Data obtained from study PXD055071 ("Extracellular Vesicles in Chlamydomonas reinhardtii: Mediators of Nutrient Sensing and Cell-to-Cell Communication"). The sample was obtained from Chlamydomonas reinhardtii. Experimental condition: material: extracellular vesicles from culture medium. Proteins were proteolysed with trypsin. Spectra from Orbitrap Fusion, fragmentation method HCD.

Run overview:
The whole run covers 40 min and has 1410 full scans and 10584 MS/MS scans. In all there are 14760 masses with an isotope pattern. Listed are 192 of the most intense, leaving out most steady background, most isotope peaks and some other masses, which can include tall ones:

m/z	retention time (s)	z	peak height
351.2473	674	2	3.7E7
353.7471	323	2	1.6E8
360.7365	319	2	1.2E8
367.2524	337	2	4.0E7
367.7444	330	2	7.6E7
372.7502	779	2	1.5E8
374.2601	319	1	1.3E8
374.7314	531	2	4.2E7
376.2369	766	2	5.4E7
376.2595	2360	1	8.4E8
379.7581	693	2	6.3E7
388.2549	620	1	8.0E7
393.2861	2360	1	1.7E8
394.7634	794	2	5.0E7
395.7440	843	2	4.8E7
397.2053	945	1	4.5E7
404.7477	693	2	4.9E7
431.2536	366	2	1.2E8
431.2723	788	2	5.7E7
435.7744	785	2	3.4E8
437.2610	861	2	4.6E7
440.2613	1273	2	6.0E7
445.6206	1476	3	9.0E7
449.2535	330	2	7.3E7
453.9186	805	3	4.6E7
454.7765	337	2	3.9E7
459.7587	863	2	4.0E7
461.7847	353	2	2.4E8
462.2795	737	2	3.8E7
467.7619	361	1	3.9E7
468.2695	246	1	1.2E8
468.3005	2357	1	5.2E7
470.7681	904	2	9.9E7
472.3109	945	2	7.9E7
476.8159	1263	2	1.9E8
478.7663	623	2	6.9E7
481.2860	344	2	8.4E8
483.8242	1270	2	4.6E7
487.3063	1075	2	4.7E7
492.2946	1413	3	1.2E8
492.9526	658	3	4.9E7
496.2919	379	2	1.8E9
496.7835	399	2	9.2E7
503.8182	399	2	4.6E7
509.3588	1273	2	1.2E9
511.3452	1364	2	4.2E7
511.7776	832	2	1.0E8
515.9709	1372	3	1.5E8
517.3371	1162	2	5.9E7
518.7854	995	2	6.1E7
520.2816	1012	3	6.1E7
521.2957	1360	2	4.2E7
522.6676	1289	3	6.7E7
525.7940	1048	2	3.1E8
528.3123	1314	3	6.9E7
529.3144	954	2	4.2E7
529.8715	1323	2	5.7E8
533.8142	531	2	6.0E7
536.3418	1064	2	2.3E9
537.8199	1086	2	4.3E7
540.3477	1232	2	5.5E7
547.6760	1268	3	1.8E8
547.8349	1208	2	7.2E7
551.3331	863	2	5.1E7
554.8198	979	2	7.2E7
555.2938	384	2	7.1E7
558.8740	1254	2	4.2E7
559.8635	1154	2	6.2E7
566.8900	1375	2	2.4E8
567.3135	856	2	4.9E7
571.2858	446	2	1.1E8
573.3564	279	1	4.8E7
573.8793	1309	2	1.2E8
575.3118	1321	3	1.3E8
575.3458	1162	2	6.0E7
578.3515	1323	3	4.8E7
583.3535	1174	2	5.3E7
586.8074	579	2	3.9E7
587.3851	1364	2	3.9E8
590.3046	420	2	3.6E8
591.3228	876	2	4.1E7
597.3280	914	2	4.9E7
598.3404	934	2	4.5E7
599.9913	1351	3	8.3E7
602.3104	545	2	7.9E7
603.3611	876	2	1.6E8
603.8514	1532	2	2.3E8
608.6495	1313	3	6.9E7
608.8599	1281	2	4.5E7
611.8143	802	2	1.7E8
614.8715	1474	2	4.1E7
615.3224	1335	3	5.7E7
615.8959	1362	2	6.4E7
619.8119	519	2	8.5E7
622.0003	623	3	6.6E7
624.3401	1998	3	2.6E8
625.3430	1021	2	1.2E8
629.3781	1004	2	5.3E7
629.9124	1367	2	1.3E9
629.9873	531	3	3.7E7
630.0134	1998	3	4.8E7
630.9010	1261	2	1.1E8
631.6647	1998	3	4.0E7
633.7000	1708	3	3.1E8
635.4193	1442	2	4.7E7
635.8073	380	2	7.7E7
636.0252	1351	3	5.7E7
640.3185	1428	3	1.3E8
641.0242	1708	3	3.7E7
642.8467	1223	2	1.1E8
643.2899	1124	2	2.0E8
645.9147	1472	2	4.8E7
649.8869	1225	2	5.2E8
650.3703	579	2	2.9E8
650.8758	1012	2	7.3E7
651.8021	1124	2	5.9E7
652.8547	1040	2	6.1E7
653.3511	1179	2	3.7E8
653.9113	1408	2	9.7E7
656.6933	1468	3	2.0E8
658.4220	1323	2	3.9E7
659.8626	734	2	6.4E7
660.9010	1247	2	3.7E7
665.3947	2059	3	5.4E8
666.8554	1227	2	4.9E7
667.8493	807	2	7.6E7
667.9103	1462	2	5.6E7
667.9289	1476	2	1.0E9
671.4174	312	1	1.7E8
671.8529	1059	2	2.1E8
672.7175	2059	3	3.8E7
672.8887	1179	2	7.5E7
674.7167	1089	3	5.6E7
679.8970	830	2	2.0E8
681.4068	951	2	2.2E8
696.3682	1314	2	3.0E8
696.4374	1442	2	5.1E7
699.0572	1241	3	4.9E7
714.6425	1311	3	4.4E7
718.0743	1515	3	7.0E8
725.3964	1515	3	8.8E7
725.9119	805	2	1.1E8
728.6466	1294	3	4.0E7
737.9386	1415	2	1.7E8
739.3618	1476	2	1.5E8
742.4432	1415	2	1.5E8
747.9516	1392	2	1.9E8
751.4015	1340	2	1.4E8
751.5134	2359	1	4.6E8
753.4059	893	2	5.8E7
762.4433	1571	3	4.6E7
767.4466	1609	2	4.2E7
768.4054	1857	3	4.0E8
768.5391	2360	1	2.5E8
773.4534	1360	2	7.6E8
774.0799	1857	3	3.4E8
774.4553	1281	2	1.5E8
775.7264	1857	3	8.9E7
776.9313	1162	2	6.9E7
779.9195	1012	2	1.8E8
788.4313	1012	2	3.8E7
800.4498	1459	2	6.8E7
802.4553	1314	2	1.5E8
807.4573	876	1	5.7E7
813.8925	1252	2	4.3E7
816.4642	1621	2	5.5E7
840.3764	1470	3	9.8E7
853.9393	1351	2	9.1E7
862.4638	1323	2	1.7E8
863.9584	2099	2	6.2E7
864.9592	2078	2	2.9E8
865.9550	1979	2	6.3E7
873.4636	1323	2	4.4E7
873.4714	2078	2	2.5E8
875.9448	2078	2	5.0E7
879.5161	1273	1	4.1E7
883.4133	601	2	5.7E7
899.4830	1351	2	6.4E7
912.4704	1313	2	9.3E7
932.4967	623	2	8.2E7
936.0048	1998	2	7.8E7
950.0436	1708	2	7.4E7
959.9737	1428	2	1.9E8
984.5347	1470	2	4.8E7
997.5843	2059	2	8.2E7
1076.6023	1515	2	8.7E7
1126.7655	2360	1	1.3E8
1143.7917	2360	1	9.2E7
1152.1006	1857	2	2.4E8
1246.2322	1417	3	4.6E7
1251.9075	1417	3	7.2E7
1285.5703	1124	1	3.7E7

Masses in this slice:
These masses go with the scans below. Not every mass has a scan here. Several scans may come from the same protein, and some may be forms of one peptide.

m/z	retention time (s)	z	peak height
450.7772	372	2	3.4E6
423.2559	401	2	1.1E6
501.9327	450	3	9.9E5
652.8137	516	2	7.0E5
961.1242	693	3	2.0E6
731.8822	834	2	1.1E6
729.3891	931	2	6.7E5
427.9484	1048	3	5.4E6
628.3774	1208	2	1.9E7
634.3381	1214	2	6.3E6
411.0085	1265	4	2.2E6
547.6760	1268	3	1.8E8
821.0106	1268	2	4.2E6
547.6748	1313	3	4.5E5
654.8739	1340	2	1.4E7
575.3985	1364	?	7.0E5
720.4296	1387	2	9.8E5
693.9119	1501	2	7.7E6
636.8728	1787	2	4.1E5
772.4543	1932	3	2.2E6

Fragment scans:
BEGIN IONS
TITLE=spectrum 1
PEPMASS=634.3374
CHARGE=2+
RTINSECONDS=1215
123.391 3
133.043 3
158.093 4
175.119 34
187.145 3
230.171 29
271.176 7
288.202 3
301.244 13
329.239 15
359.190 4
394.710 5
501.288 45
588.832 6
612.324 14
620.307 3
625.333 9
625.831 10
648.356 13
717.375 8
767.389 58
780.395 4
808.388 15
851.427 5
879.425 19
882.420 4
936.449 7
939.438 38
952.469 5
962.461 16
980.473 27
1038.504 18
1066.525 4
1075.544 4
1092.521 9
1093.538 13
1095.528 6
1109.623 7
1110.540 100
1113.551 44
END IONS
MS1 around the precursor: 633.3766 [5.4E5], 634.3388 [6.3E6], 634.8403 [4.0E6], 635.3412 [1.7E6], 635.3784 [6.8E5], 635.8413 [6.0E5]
Annotated peaks: y1 +R at 175.119, y2 +I at 288.202, y6 at 767.389, y7 +D at 882.420, y8 +G at 939.438, b1 +(+229.16)-V at 329.239, b3 +GD at 501.288, b4 +F at 648.356, b5 +C(+57.02) at 808.388, b6 +A at 879.425, b7 +T at 980.473, y1-NH3 at 158.093, y2-NH3 at 271.176, b7-H2O at 962.461, b8-H2O at 1075.544, a1 at 301.244, a5 at 780.395, a6 at 851.427, prec-H2O²⁺ at 625.333, prec-NH3²⁺ at 625.831, imm. C(cam) at 133.043, cleaved tag at 230.171
Likeliest peptide: (+229.16)-VGDFC(+57.02)ATIR
How sure: confident

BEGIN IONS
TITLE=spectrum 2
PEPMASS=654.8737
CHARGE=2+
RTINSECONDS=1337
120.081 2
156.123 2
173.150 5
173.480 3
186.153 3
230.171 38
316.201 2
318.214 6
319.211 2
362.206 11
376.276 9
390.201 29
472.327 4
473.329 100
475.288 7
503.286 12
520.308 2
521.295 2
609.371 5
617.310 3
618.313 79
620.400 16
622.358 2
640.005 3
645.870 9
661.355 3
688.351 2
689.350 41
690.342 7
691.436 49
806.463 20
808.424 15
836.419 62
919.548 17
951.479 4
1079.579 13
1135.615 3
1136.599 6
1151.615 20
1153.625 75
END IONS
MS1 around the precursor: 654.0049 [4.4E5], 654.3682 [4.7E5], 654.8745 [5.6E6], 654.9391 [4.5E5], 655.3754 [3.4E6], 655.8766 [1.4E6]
Annotated peaks: y1 +K(+229.16) at 376.276, y2 +P at 473.329, y3 +F at 620.400, y4 +A at 691.436, y5 +D at 806.463, y6 +L at 919.548, b1 +(+229.16)-C(+57.02) at 390.201, b2 +L at 503.286, b3 +D at 618.313, b4 +A at 689.350, b5 +F at 836.419, a1 at 362.206, a2 at 475.288, a4 at 661.355, a5 at 808.424, prec-H2O²⁺ at 645.870, imm. F at 120.081, cleaved tag at 230.171
Likeliest peptide: (+229.16)-C(+57.02)LDAFPK(+229.16)
How sure: confident

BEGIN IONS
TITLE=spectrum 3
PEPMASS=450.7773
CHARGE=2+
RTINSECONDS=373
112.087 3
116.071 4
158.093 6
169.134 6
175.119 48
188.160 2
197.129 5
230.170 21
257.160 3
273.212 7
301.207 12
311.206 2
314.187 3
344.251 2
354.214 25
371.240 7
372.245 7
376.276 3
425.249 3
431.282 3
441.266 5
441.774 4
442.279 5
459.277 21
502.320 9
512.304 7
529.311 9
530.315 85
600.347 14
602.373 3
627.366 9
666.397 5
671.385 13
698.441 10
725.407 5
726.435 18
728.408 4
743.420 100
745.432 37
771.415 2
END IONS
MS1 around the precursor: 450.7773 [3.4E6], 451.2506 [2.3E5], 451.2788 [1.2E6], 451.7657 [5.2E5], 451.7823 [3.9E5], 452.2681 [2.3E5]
Annotated peaks: y1 +R at 175.119, y3 +PV at 371.240, y4 +A at 442.279, y5 +S at 529.311, y6 +A at 600.347, b1 +(+229.16)-A at 301.207, b2 +A at 372.245, b3 +S at 459.277, b4 +A at 530.315, b5 +P at 627.366, b6 +V at 726.435, y1-NH3 at 158.093, y2-NH3 at 257.160, y3-NH3 at 354.214, y4-NH3 at 425.249, b3-H2O at 441.266, b4-H2O at 512.304, a1 at 273.212, a2 at 344.251, a3 at 431.282, a4 at 502.320, a6 at 698.441, prec-H2O²⁺ at 441.774, int. PV-CO at 169.134, int. PV at 197.129, imm. R-NH3 at 112.087, cleaved tag at 230.170
Likeliest peptide: (+229.16)-AASAPVR
How sure: confident

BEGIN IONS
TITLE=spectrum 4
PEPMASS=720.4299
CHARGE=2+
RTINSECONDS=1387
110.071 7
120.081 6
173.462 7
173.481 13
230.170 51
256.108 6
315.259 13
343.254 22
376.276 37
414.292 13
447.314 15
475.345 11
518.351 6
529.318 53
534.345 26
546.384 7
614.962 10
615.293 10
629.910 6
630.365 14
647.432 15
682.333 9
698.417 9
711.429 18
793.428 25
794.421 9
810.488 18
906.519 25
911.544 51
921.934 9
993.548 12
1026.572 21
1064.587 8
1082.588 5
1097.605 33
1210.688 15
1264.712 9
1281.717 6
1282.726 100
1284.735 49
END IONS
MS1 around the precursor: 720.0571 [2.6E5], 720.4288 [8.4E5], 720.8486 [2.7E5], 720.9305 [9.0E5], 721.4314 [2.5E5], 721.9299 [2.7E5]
Annotated peaks: y1 +K(+229.16) at 376.276, y2 +A at 447.314, y3 +S at 534.345, y4 +L at 647.432, y5 +Y at 810.488, y6 +T at 911.544, y7 +D at 1026.572, y8 +A at 1097.605, b1 +(+229.16)-L at 343.254, b2 +A at 414.292, b3 +D at 529.318, b4 +T at 630.365, b5 +Y at 793.428, b6 +L at 906.519, b7 +S at 993.548, b8 +A at 1064.587, a1 at 315.259, prec-H2O²⁺ at 711.429, cleaved tag at 230.170
Likeliest peptide: (+229.16)-LADTYLSAK(+229.16)
How sure: confident

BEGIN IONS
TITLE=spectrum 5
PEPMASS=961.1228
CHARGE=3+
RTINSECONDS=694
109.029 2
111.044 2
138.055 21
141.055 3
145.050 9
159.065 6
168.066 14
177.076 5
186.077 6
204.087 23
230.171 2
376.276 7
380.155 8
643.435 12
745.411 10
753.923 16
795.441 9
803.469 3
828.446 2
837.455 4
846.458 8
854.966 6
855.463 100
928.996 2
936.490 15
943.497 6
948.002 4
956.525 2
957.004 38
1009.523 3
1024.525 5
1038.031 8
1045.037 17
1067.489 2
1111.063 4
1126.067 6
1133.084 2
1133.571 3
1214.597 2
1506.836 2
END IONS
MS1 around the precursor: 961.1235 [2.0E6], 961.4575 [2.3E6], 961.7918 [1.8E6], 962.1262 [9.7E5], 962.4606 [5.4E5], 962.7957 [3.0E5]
Annotated peaks: none made
Likeliest peptide: no reliable match

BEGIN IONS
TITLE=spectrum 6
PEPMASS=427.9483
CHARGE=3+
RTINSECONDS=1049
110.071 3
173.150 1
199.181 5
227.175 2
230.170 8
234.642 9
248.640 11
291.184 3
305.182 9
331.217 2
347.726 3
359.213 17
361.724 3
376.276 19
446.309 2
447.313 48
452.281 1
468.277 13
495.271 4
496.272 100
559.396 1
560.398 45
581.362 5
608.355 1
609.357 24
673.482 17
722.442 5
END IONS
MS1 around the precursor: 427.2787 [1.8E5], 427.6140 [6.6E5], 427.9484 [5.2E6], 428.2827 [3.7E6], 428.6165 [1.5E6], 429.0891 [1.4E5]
Annotated peaks: y1 +K(+229.16) at 376.276, y2 +A at 447.313, y3 +L at 560.398, y4 +L at 673.482, b1 +(+229.16)-E at 359.213, b2 +H at 496.272, b2²⁺ at 248.640, b3 +I at 609.357, b3²⁺ at 305.182, b4 +L at 722.442, b4²⁺ at 361.724, a1 at 331.217, a2 at 468.277, a3 at 581.362, int. IL-CO at 199.181, int. IL at 227.175, imm. H at 110.071, cleaved tag at 230.170
Likeliest peptide: (+229.16)-EHILLAK(+229.16)
How sure: confident

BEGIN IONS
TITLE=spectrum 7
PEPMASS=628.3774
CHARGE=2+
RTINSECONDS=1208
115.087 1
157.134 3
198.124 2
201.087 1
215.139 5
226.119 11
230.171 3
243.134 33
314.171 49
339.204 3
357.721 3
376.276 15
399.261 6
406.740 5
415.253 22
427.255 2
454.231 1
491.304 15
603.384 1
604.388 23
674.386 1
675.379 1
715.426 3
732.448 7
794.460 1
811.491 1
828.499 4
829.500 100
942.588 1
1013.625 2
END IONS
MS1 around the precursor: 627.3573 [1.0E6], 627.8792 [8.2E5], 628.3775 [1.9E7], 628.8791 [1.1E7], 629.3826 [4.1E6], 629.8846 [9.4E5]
Annotated peaks: y1 +K(+229.16) at 376.276, y2 +D at 491.304, y3 +I at 604.388, y4 +Q at 732.448, y5 +P at 829.500, y5²⁺ at 415.253, y6 +I at 942.588, y7 +A at 1013.625, b2 +IE at 243.134, b3 +A at 314.171, b4 +I at 427.255, y4-NH3 at 715.426, y4-H2O²⁺ at 357.721, y5-H2O at 811.491, y5-NH3²⁺ at 406.740, a2 at 215.139, a4 at 399.261, int. PQ-CO at 198.124, int. EA at 201.087, int. PQ at 226.119, int. IPQ at 339.204, int. PQID at 454.231, cleaved tag at 230.171
Likeliest peptide: IEAIPQIDK(+229.16)
How sure: confident

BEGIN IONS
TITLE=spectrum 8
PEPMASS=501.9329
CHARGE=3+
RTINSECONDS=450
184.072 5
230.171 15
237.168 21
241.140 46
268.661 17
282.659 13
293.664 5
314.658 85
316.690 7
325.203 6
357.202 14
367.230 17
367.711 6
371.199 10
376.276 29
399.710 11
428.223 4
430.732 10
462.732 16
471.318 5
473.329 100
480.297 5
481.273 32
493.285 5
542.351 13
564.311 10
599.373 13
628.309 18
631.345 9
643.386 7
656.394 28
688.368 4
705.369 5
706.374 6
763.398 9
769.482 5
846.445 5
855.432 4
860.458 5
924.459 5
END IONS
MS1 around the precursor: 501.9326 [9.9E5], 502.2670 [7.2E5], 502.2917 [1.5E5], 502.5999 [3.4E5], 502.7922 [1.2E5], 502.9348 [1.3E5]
Annotated peaks: none made
Likeliest peptide: no reliable match

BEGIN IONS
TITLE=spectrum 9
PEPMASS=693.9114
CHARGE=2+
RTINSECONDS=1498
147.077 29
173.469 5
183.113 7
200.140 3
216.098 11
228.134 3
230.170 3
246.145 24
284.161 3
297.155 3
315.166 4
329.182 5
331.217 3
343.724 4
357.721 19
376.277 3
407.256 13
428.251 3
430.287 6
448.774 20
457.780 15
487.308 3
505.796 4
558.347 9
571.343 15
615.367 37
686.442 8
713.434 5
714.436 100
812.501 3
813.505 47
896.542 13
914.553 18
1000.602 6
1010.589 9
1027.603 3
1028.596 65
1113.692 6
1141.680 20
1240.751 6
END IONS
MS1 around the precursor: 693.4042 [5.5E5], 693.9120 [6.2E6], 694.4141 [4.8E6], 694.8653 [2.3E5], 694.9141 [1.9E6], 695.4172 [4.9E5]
Annotated peaks: y1 +Q at 147.077, y2 +V at 246.145, b1 +(+229.16)-T at 331.217, b2 +V at 430.287, b3 +G at 487.308, b4 +A at 558.347, b5 +G at 615.367, b6 +V at 714.436, b7 +V at 813.505, b8 +T at 914.553, b9 +N at 1028.596, b10 +I at 1141.680, b11 +V at 1240.751, y2-H2O at 228.134, b8-H2O at 896.542, b9-H2O at 1010.589, a6 at 686.442, a9 at 1000.602, a10 at 1113.692, int. TN at 216.098, int. VTN-H2O at 297.155, int. VTN at 315.166, int. TNI at 329.182, int. VTNI at 428.251, cleaved tag at 230.170
Likeliest peptide: (+229.16)-TVGAGVVTNIVQ
How sure: confident

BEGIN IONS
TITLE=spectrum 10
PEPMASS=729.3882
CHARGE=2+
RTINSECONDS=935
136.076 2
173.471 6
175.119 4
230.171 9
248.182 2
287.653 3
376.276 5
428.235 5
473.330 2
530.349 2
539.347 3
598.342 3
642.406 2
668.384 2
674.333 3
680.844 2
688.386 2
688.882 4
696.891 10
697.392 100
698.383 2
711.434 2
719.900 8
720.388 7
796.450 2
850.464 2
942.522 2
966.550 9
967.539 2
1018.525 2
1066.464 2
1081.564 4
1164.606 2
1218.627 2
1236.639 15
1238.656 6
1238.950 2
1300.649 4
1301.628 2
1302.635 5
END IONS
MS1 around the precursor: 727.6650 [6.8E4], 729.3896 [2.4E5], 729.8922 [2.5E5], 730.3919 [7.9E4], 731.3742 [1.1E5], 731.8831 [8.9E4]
Annotated peaks: y1 +K(+229.16) at 376.276, y2 +Y at 539.347, y3 +E at 668.384, y4 +Q at 796.450, y6 +GL at 966.550, y7 +D at 1081.564, b2-CH4SO at 428.235, b4-CH4SO at 598.342, prec-CH4SO²⁺ at 697.392, prec-H2O²⁺ at 720.388, imm. Y at 136.076, cleaved tag at 230.171
Likeliest peptide: (+229.16)-M(+15.99)DGLQEYK(+229.16)
How sure: probable

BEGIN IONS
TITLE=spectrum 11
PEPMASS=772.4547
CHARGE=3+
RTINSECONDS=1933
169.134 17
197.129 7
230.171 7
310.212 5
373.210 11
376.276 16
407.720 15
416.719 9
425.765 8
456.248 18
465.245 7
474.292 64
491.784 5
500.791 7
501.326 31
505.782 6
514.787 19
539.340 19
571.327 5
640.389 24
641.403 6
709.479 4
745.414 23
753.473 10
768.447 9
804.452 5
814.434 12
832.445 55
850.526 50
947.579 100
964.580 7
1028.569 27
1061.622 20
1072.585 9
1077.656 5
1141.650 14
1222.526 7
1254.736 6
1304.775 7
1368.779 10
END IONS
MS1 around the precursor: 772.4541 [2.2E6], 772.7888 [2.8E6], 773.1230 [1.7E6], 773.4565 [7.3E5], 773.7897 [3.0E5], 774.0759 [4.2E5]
Annotated peaks: y1 +K(+229.16) at 376.276, y2 +Y at 539.340, y3 +T at 640.389, y4 +L at 753.473, y5 +P at 850.526, y5²⁺ at 425.765, y6 +P at 947.579, y6²⁺ at 474.292, y7 +N at 1061.622, b3 +(+229.16)-VTA at 501.326, b5 +PM(+15.99) at 745.414, b6 +S at 832.445, b8 +PV at 1028.569, b9 +L at 1141.650, b10 +L at 1254.736, b11 +N at 1368.779, b6-CH4SO at 768.447, b6-H2O at 814.434, b9-CH4SO at 1077.656, b11-CH4SO at 1304.775, a6 at 804.452, int. PV-CO at 169.134, int. PV at 197.129, int. PVL at 310.212, cleaved tag at 230.171
Likeliest peptide: (+229.16)-VTAPM(+15.99)SPVLLNPPLTYK(+229.16)
How sure: confident

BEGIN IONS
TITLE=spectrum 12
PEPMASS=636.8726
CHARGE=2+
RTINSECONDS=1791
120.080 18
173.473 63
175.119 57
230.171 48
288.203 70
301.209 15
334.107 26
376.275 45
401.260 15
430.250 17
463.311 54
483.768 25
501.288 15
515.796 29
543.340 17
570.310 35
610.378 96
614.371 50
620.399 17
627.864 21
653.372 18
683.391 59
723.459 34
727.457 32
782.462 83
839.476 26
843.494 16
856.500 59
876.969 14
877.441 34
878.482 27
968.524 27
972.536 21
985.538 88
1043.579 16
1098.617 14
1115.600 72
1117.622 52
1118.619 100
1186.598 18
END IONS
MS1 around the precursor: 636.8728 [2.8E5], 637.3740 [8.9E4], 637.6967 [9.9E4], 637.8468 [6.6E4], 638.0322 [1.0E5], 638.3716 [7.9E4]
Annotated peaks: y1 +R at 175.119, y2 +L at 288.203, y7 at 843.494, y8 +E at 972.536, b1 +(+229.16)-A at 301.209, b2 +E at 430.250, b3 +A at 501.288, b4 +L at 614.371, b5 +L at 727.457, b6 +E at 856.500, b7 +E at 985.538, b8 +L at 1098.617, prec-H2O²⁺ at 627.864, cleaved tag at 230.171
Likeliest peptide: (+229.16)-AEALLEELR
How sure: confident

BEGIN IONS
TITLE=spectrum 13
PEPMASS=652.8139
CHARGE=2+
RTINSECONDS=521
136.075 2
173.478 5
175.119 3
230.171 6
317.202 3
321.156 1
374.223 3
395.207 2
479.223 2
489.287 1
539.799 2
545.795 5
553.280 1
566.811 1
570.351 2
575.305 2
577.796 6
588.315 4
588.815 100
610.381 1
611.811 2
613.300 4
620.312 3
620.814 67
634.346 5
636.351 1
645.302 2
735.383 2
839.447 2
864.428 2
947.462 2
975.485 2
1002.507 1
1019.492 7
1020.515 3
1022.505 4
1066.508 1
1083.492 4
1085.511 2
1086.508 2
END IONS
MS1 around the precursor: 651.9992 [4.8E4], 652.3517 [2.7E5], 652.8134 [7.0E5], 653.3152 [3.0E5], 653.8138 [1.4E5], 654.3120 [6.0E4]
Annotated peaks: y1 +R at 175.119, y3 +GY at 395.207, y5 +GT at 553.280, y2-NH3 at 321.156, y4-NH3 at 479.223, y7-CH4SO at 735.383, b8-CH4SO at 1066.508, prec-CH4SO²⁺ at 620.814, imm. Y at 136.075, cleaved tag at 230.171
Likeliest peptide: (+229.16)-M(+15.99)EM(+15.99)VGTGYR
How sure: probable

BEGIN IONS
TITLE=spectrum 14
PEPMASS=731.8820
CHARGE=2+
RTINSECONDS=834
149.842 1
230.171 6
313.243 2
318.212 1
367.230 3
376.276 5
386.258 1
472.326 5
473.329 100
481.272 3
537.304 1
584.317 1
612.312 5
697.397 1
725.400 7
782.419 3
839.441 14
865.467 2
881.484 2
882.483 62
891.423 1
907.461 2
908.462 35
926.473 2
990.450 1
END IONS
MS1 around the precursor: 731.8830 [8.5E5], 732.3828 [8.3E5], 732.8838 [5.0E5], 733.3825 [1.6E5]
Annotated peaks: y1 +K(+229.16) at 376.276, y2 +P at 473.329, b1 +(+229.16)-H at 367.230, b2 +N at 481.272, b3 +M at 612.312, b4 +L at 725.400, b5 +G at 782.419, b6 +G at 839.441, a3 at 584.317, cleaved tag at 230.171
Likeliest peptide: (+229.16)-HNMLGGC(+47.98)PK(+229.16)
How sure: probable

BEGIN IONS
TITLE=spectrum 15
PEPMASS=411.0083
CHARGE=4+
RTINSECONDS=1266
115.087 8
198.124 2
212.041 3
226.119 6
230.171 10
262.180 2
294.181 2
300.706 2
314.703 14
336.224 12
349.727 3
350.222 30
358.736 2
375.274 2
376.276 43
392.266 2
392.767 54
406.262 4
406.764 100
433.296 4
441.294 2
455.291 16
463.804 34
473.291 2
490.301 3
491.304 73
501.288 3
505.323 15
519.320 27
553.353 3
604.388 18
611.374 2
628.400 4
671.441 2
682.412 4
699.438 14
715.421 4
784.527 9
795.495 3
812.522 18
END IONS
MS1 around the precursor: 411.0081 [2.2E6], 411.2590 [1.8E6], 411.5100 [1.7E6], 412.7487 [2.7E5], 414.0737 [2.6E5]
Compared with scan 7, the neutral mass is about 385.26 Da heavier. Shared peaks include that scan's y1, y2 and y3. Shifted by that mass: that scan's b2 to 628.400 (b3 here), b3 to 699.438 (b4 here), b4 to 812.522 (b5 here).
Annotated peaks: y1 +K(+229.16) at 376.276, y2 +D at 491.304, y3 +I at 604.388, b3 +(+229.16)-RIE at 628.400, b3²⁺ at 314.703, b4 +A at 699.438, b4²⁺ at 350.222, b5 +I at 812.522, b5²⁺ at 406.764, b6²⁺ +P at 455.291, b7²⁺ +Q at 519.320, y2-H2O at 473.291, y3-NH3²⁺ at 294.181, y4-NH3 at 715.421, b3-NH3 at 611.374, b4-NH3 at 682.412, b5-NH3 at 795.495, a4 at 671.441, a5 at 784.527, int. PQ-CO at 198.124, int. PQ at 226.119, cleaved tag at 230.171
Likeliest peptide: (+229.16)-RIEAIPQIDK(+229.16)
How sure: confident

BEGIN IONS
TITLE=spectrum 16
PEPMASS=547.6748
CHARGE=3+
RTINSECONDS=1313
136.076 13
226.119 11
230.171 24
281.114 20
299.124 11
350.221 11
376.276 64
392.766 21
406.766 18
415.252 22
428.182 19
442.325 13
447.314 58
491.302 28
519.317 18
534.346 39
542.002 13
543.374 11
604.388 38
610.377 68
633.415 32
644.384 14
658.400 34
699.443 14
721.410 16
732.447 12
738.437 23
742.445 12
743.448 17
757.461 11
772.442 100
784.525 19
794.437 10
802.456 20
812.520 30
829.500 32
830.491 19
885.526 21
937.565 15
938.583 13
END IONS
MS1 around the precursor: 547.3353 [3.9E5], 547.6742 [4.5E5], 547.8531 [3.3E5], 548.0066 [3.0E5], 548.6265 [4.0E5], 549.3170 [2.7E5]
The same neutral mass as scan 15, in a different charge state. Shared peaks include that scan's b4, b4²⁺, b5, b5²⁺, b7²⁺, y1, y2 and y3.
Annotated peaks: y1 +K(+229.16) at 376.276, y2 +D at 491.302, y3 +I at 604.388, y4 +Q at 732.447, y5 +P at 829.500, y5²⁺ at 415.252, b4 at 699.443, b4²⁺ at 350.221, b5 +I at 812.520, b5²⁺ at 406.766, b7²⁺ +PQ at 519.317, a5 at 784.525, prec-NH3³⁺ at 542.002, cleaved tag at 230.171
Likeliest peptide: (+229.16)-RIEAIPQIDK(+229.16)
How sure: confident

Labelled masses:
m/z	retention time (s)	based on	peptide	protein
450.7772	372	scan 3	(+229.16)-AASAPVR	Pherophorin domain-containing protein (A0A2K3DDN3)
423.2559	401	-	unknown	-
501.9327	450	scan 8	unknown	-
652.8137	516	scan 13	(+229.16)-M(+15.99)EM(+15.99)VGTGYR	Large ribosomal subunit protein uL6 alpha-beta domain-containing protein (A8J503)
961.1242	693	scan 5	unknown	-
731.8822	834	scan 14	(+229.16)-HNMLGGC(+47.98)PK(+229.16)	Glutathione S-transferase class-mu 26 kDa isozyme (P08515)
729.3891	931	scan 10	(+229.16)-M(+15.99)DGLQEYK(+229.16)	rpoC1
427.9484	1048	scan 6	(+229.16)-EHILLAK(+229.16)	tufA
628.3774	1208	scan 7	IEAIPQIDK(+229.16)	Glutathione S-transferase class-mu 26 kDa isozyme (P08515)
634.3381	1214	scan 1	(+229.16)-VGDFC(+57.02)ATIR	Large ribosomal subunit protein uL6 alpha-beta domain-containing protein (A8J503)
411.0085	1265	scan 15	(+229.16)-RIEAIPQIDK(+229.16)	Glutathione S-transferase class-mu 26 kDa isozyme (P08515)
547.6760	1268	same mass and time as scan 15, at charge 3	(+229.16)-RIEAIPQIDK(+229.16)	Glutathione S-transferase class-mu 26 kDa isozyme (P08515)
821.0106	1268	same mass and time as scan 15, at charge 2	(+229.16)-RIEAIPQIDK(+229.16)	Glutathione S-transferase class-mu 26 kDa isozyme (P08515)
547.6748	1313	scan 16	(+229.16)-RIEAIPQIDK(+229.16)	Glutathione S-transferase class-mu 26 kDa isozyme (P08515)
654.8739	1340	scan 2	(+229.16)-C(+57.02)LDAFPK(+229.16)	Glutathione S-transferase class-mu 26 kDa isozyme (P08515)
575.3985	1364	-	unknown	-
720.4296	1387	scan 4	(+229.16)-LADTYLSAK(+229.16)	rpoC1
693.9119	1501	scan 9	(+229.16)-TVGAGVVTNIVQ	tufA
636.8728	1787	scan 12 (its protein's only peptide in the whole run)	(+229.16)-AEALLEELR	oligopeptidase A (A0A2K3CZT0) (rests on one peptide)
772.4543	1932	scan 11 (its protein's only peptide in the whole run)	(+229.16)-VTAPM(+15.99)SPVLLNPPLTYK(+229.16)	CHRD domain-containing protein (A0A2K3D4Y5) (rests on one peptide)

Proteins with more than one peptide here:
- Scans 1 and 13: 2 peptides of Large ribosomal subunit protein uL6 alpha-beta domain-containing protein (CHLRE_09g415950v5, A8J503). These scans cover residues 112-120 and 166-174 of its 207 residues.
- Scans 2, 7, 14, 15 and 16: 4 peptides of Glutathione S-transferase class-mu 26 kDa isozyme (P08515, Schistosoma japonicum). These scans cover residues 79-87, 169-175 and 182-191 of its 218 residues.
- Scans 4 and 10: 2 peptides of DNA-directed RNA polymerase subunit (rpoC1, A0A218N8D6). These scans cover residues 590-597 and 1581-1589 of its 1932 residues.
- Scans 6 and 9: 2 peptides of Elongation factor Tu, chloroplastic (tufA, P17746). These scans cover residues 118-124 and 407-418 of its 418 residues.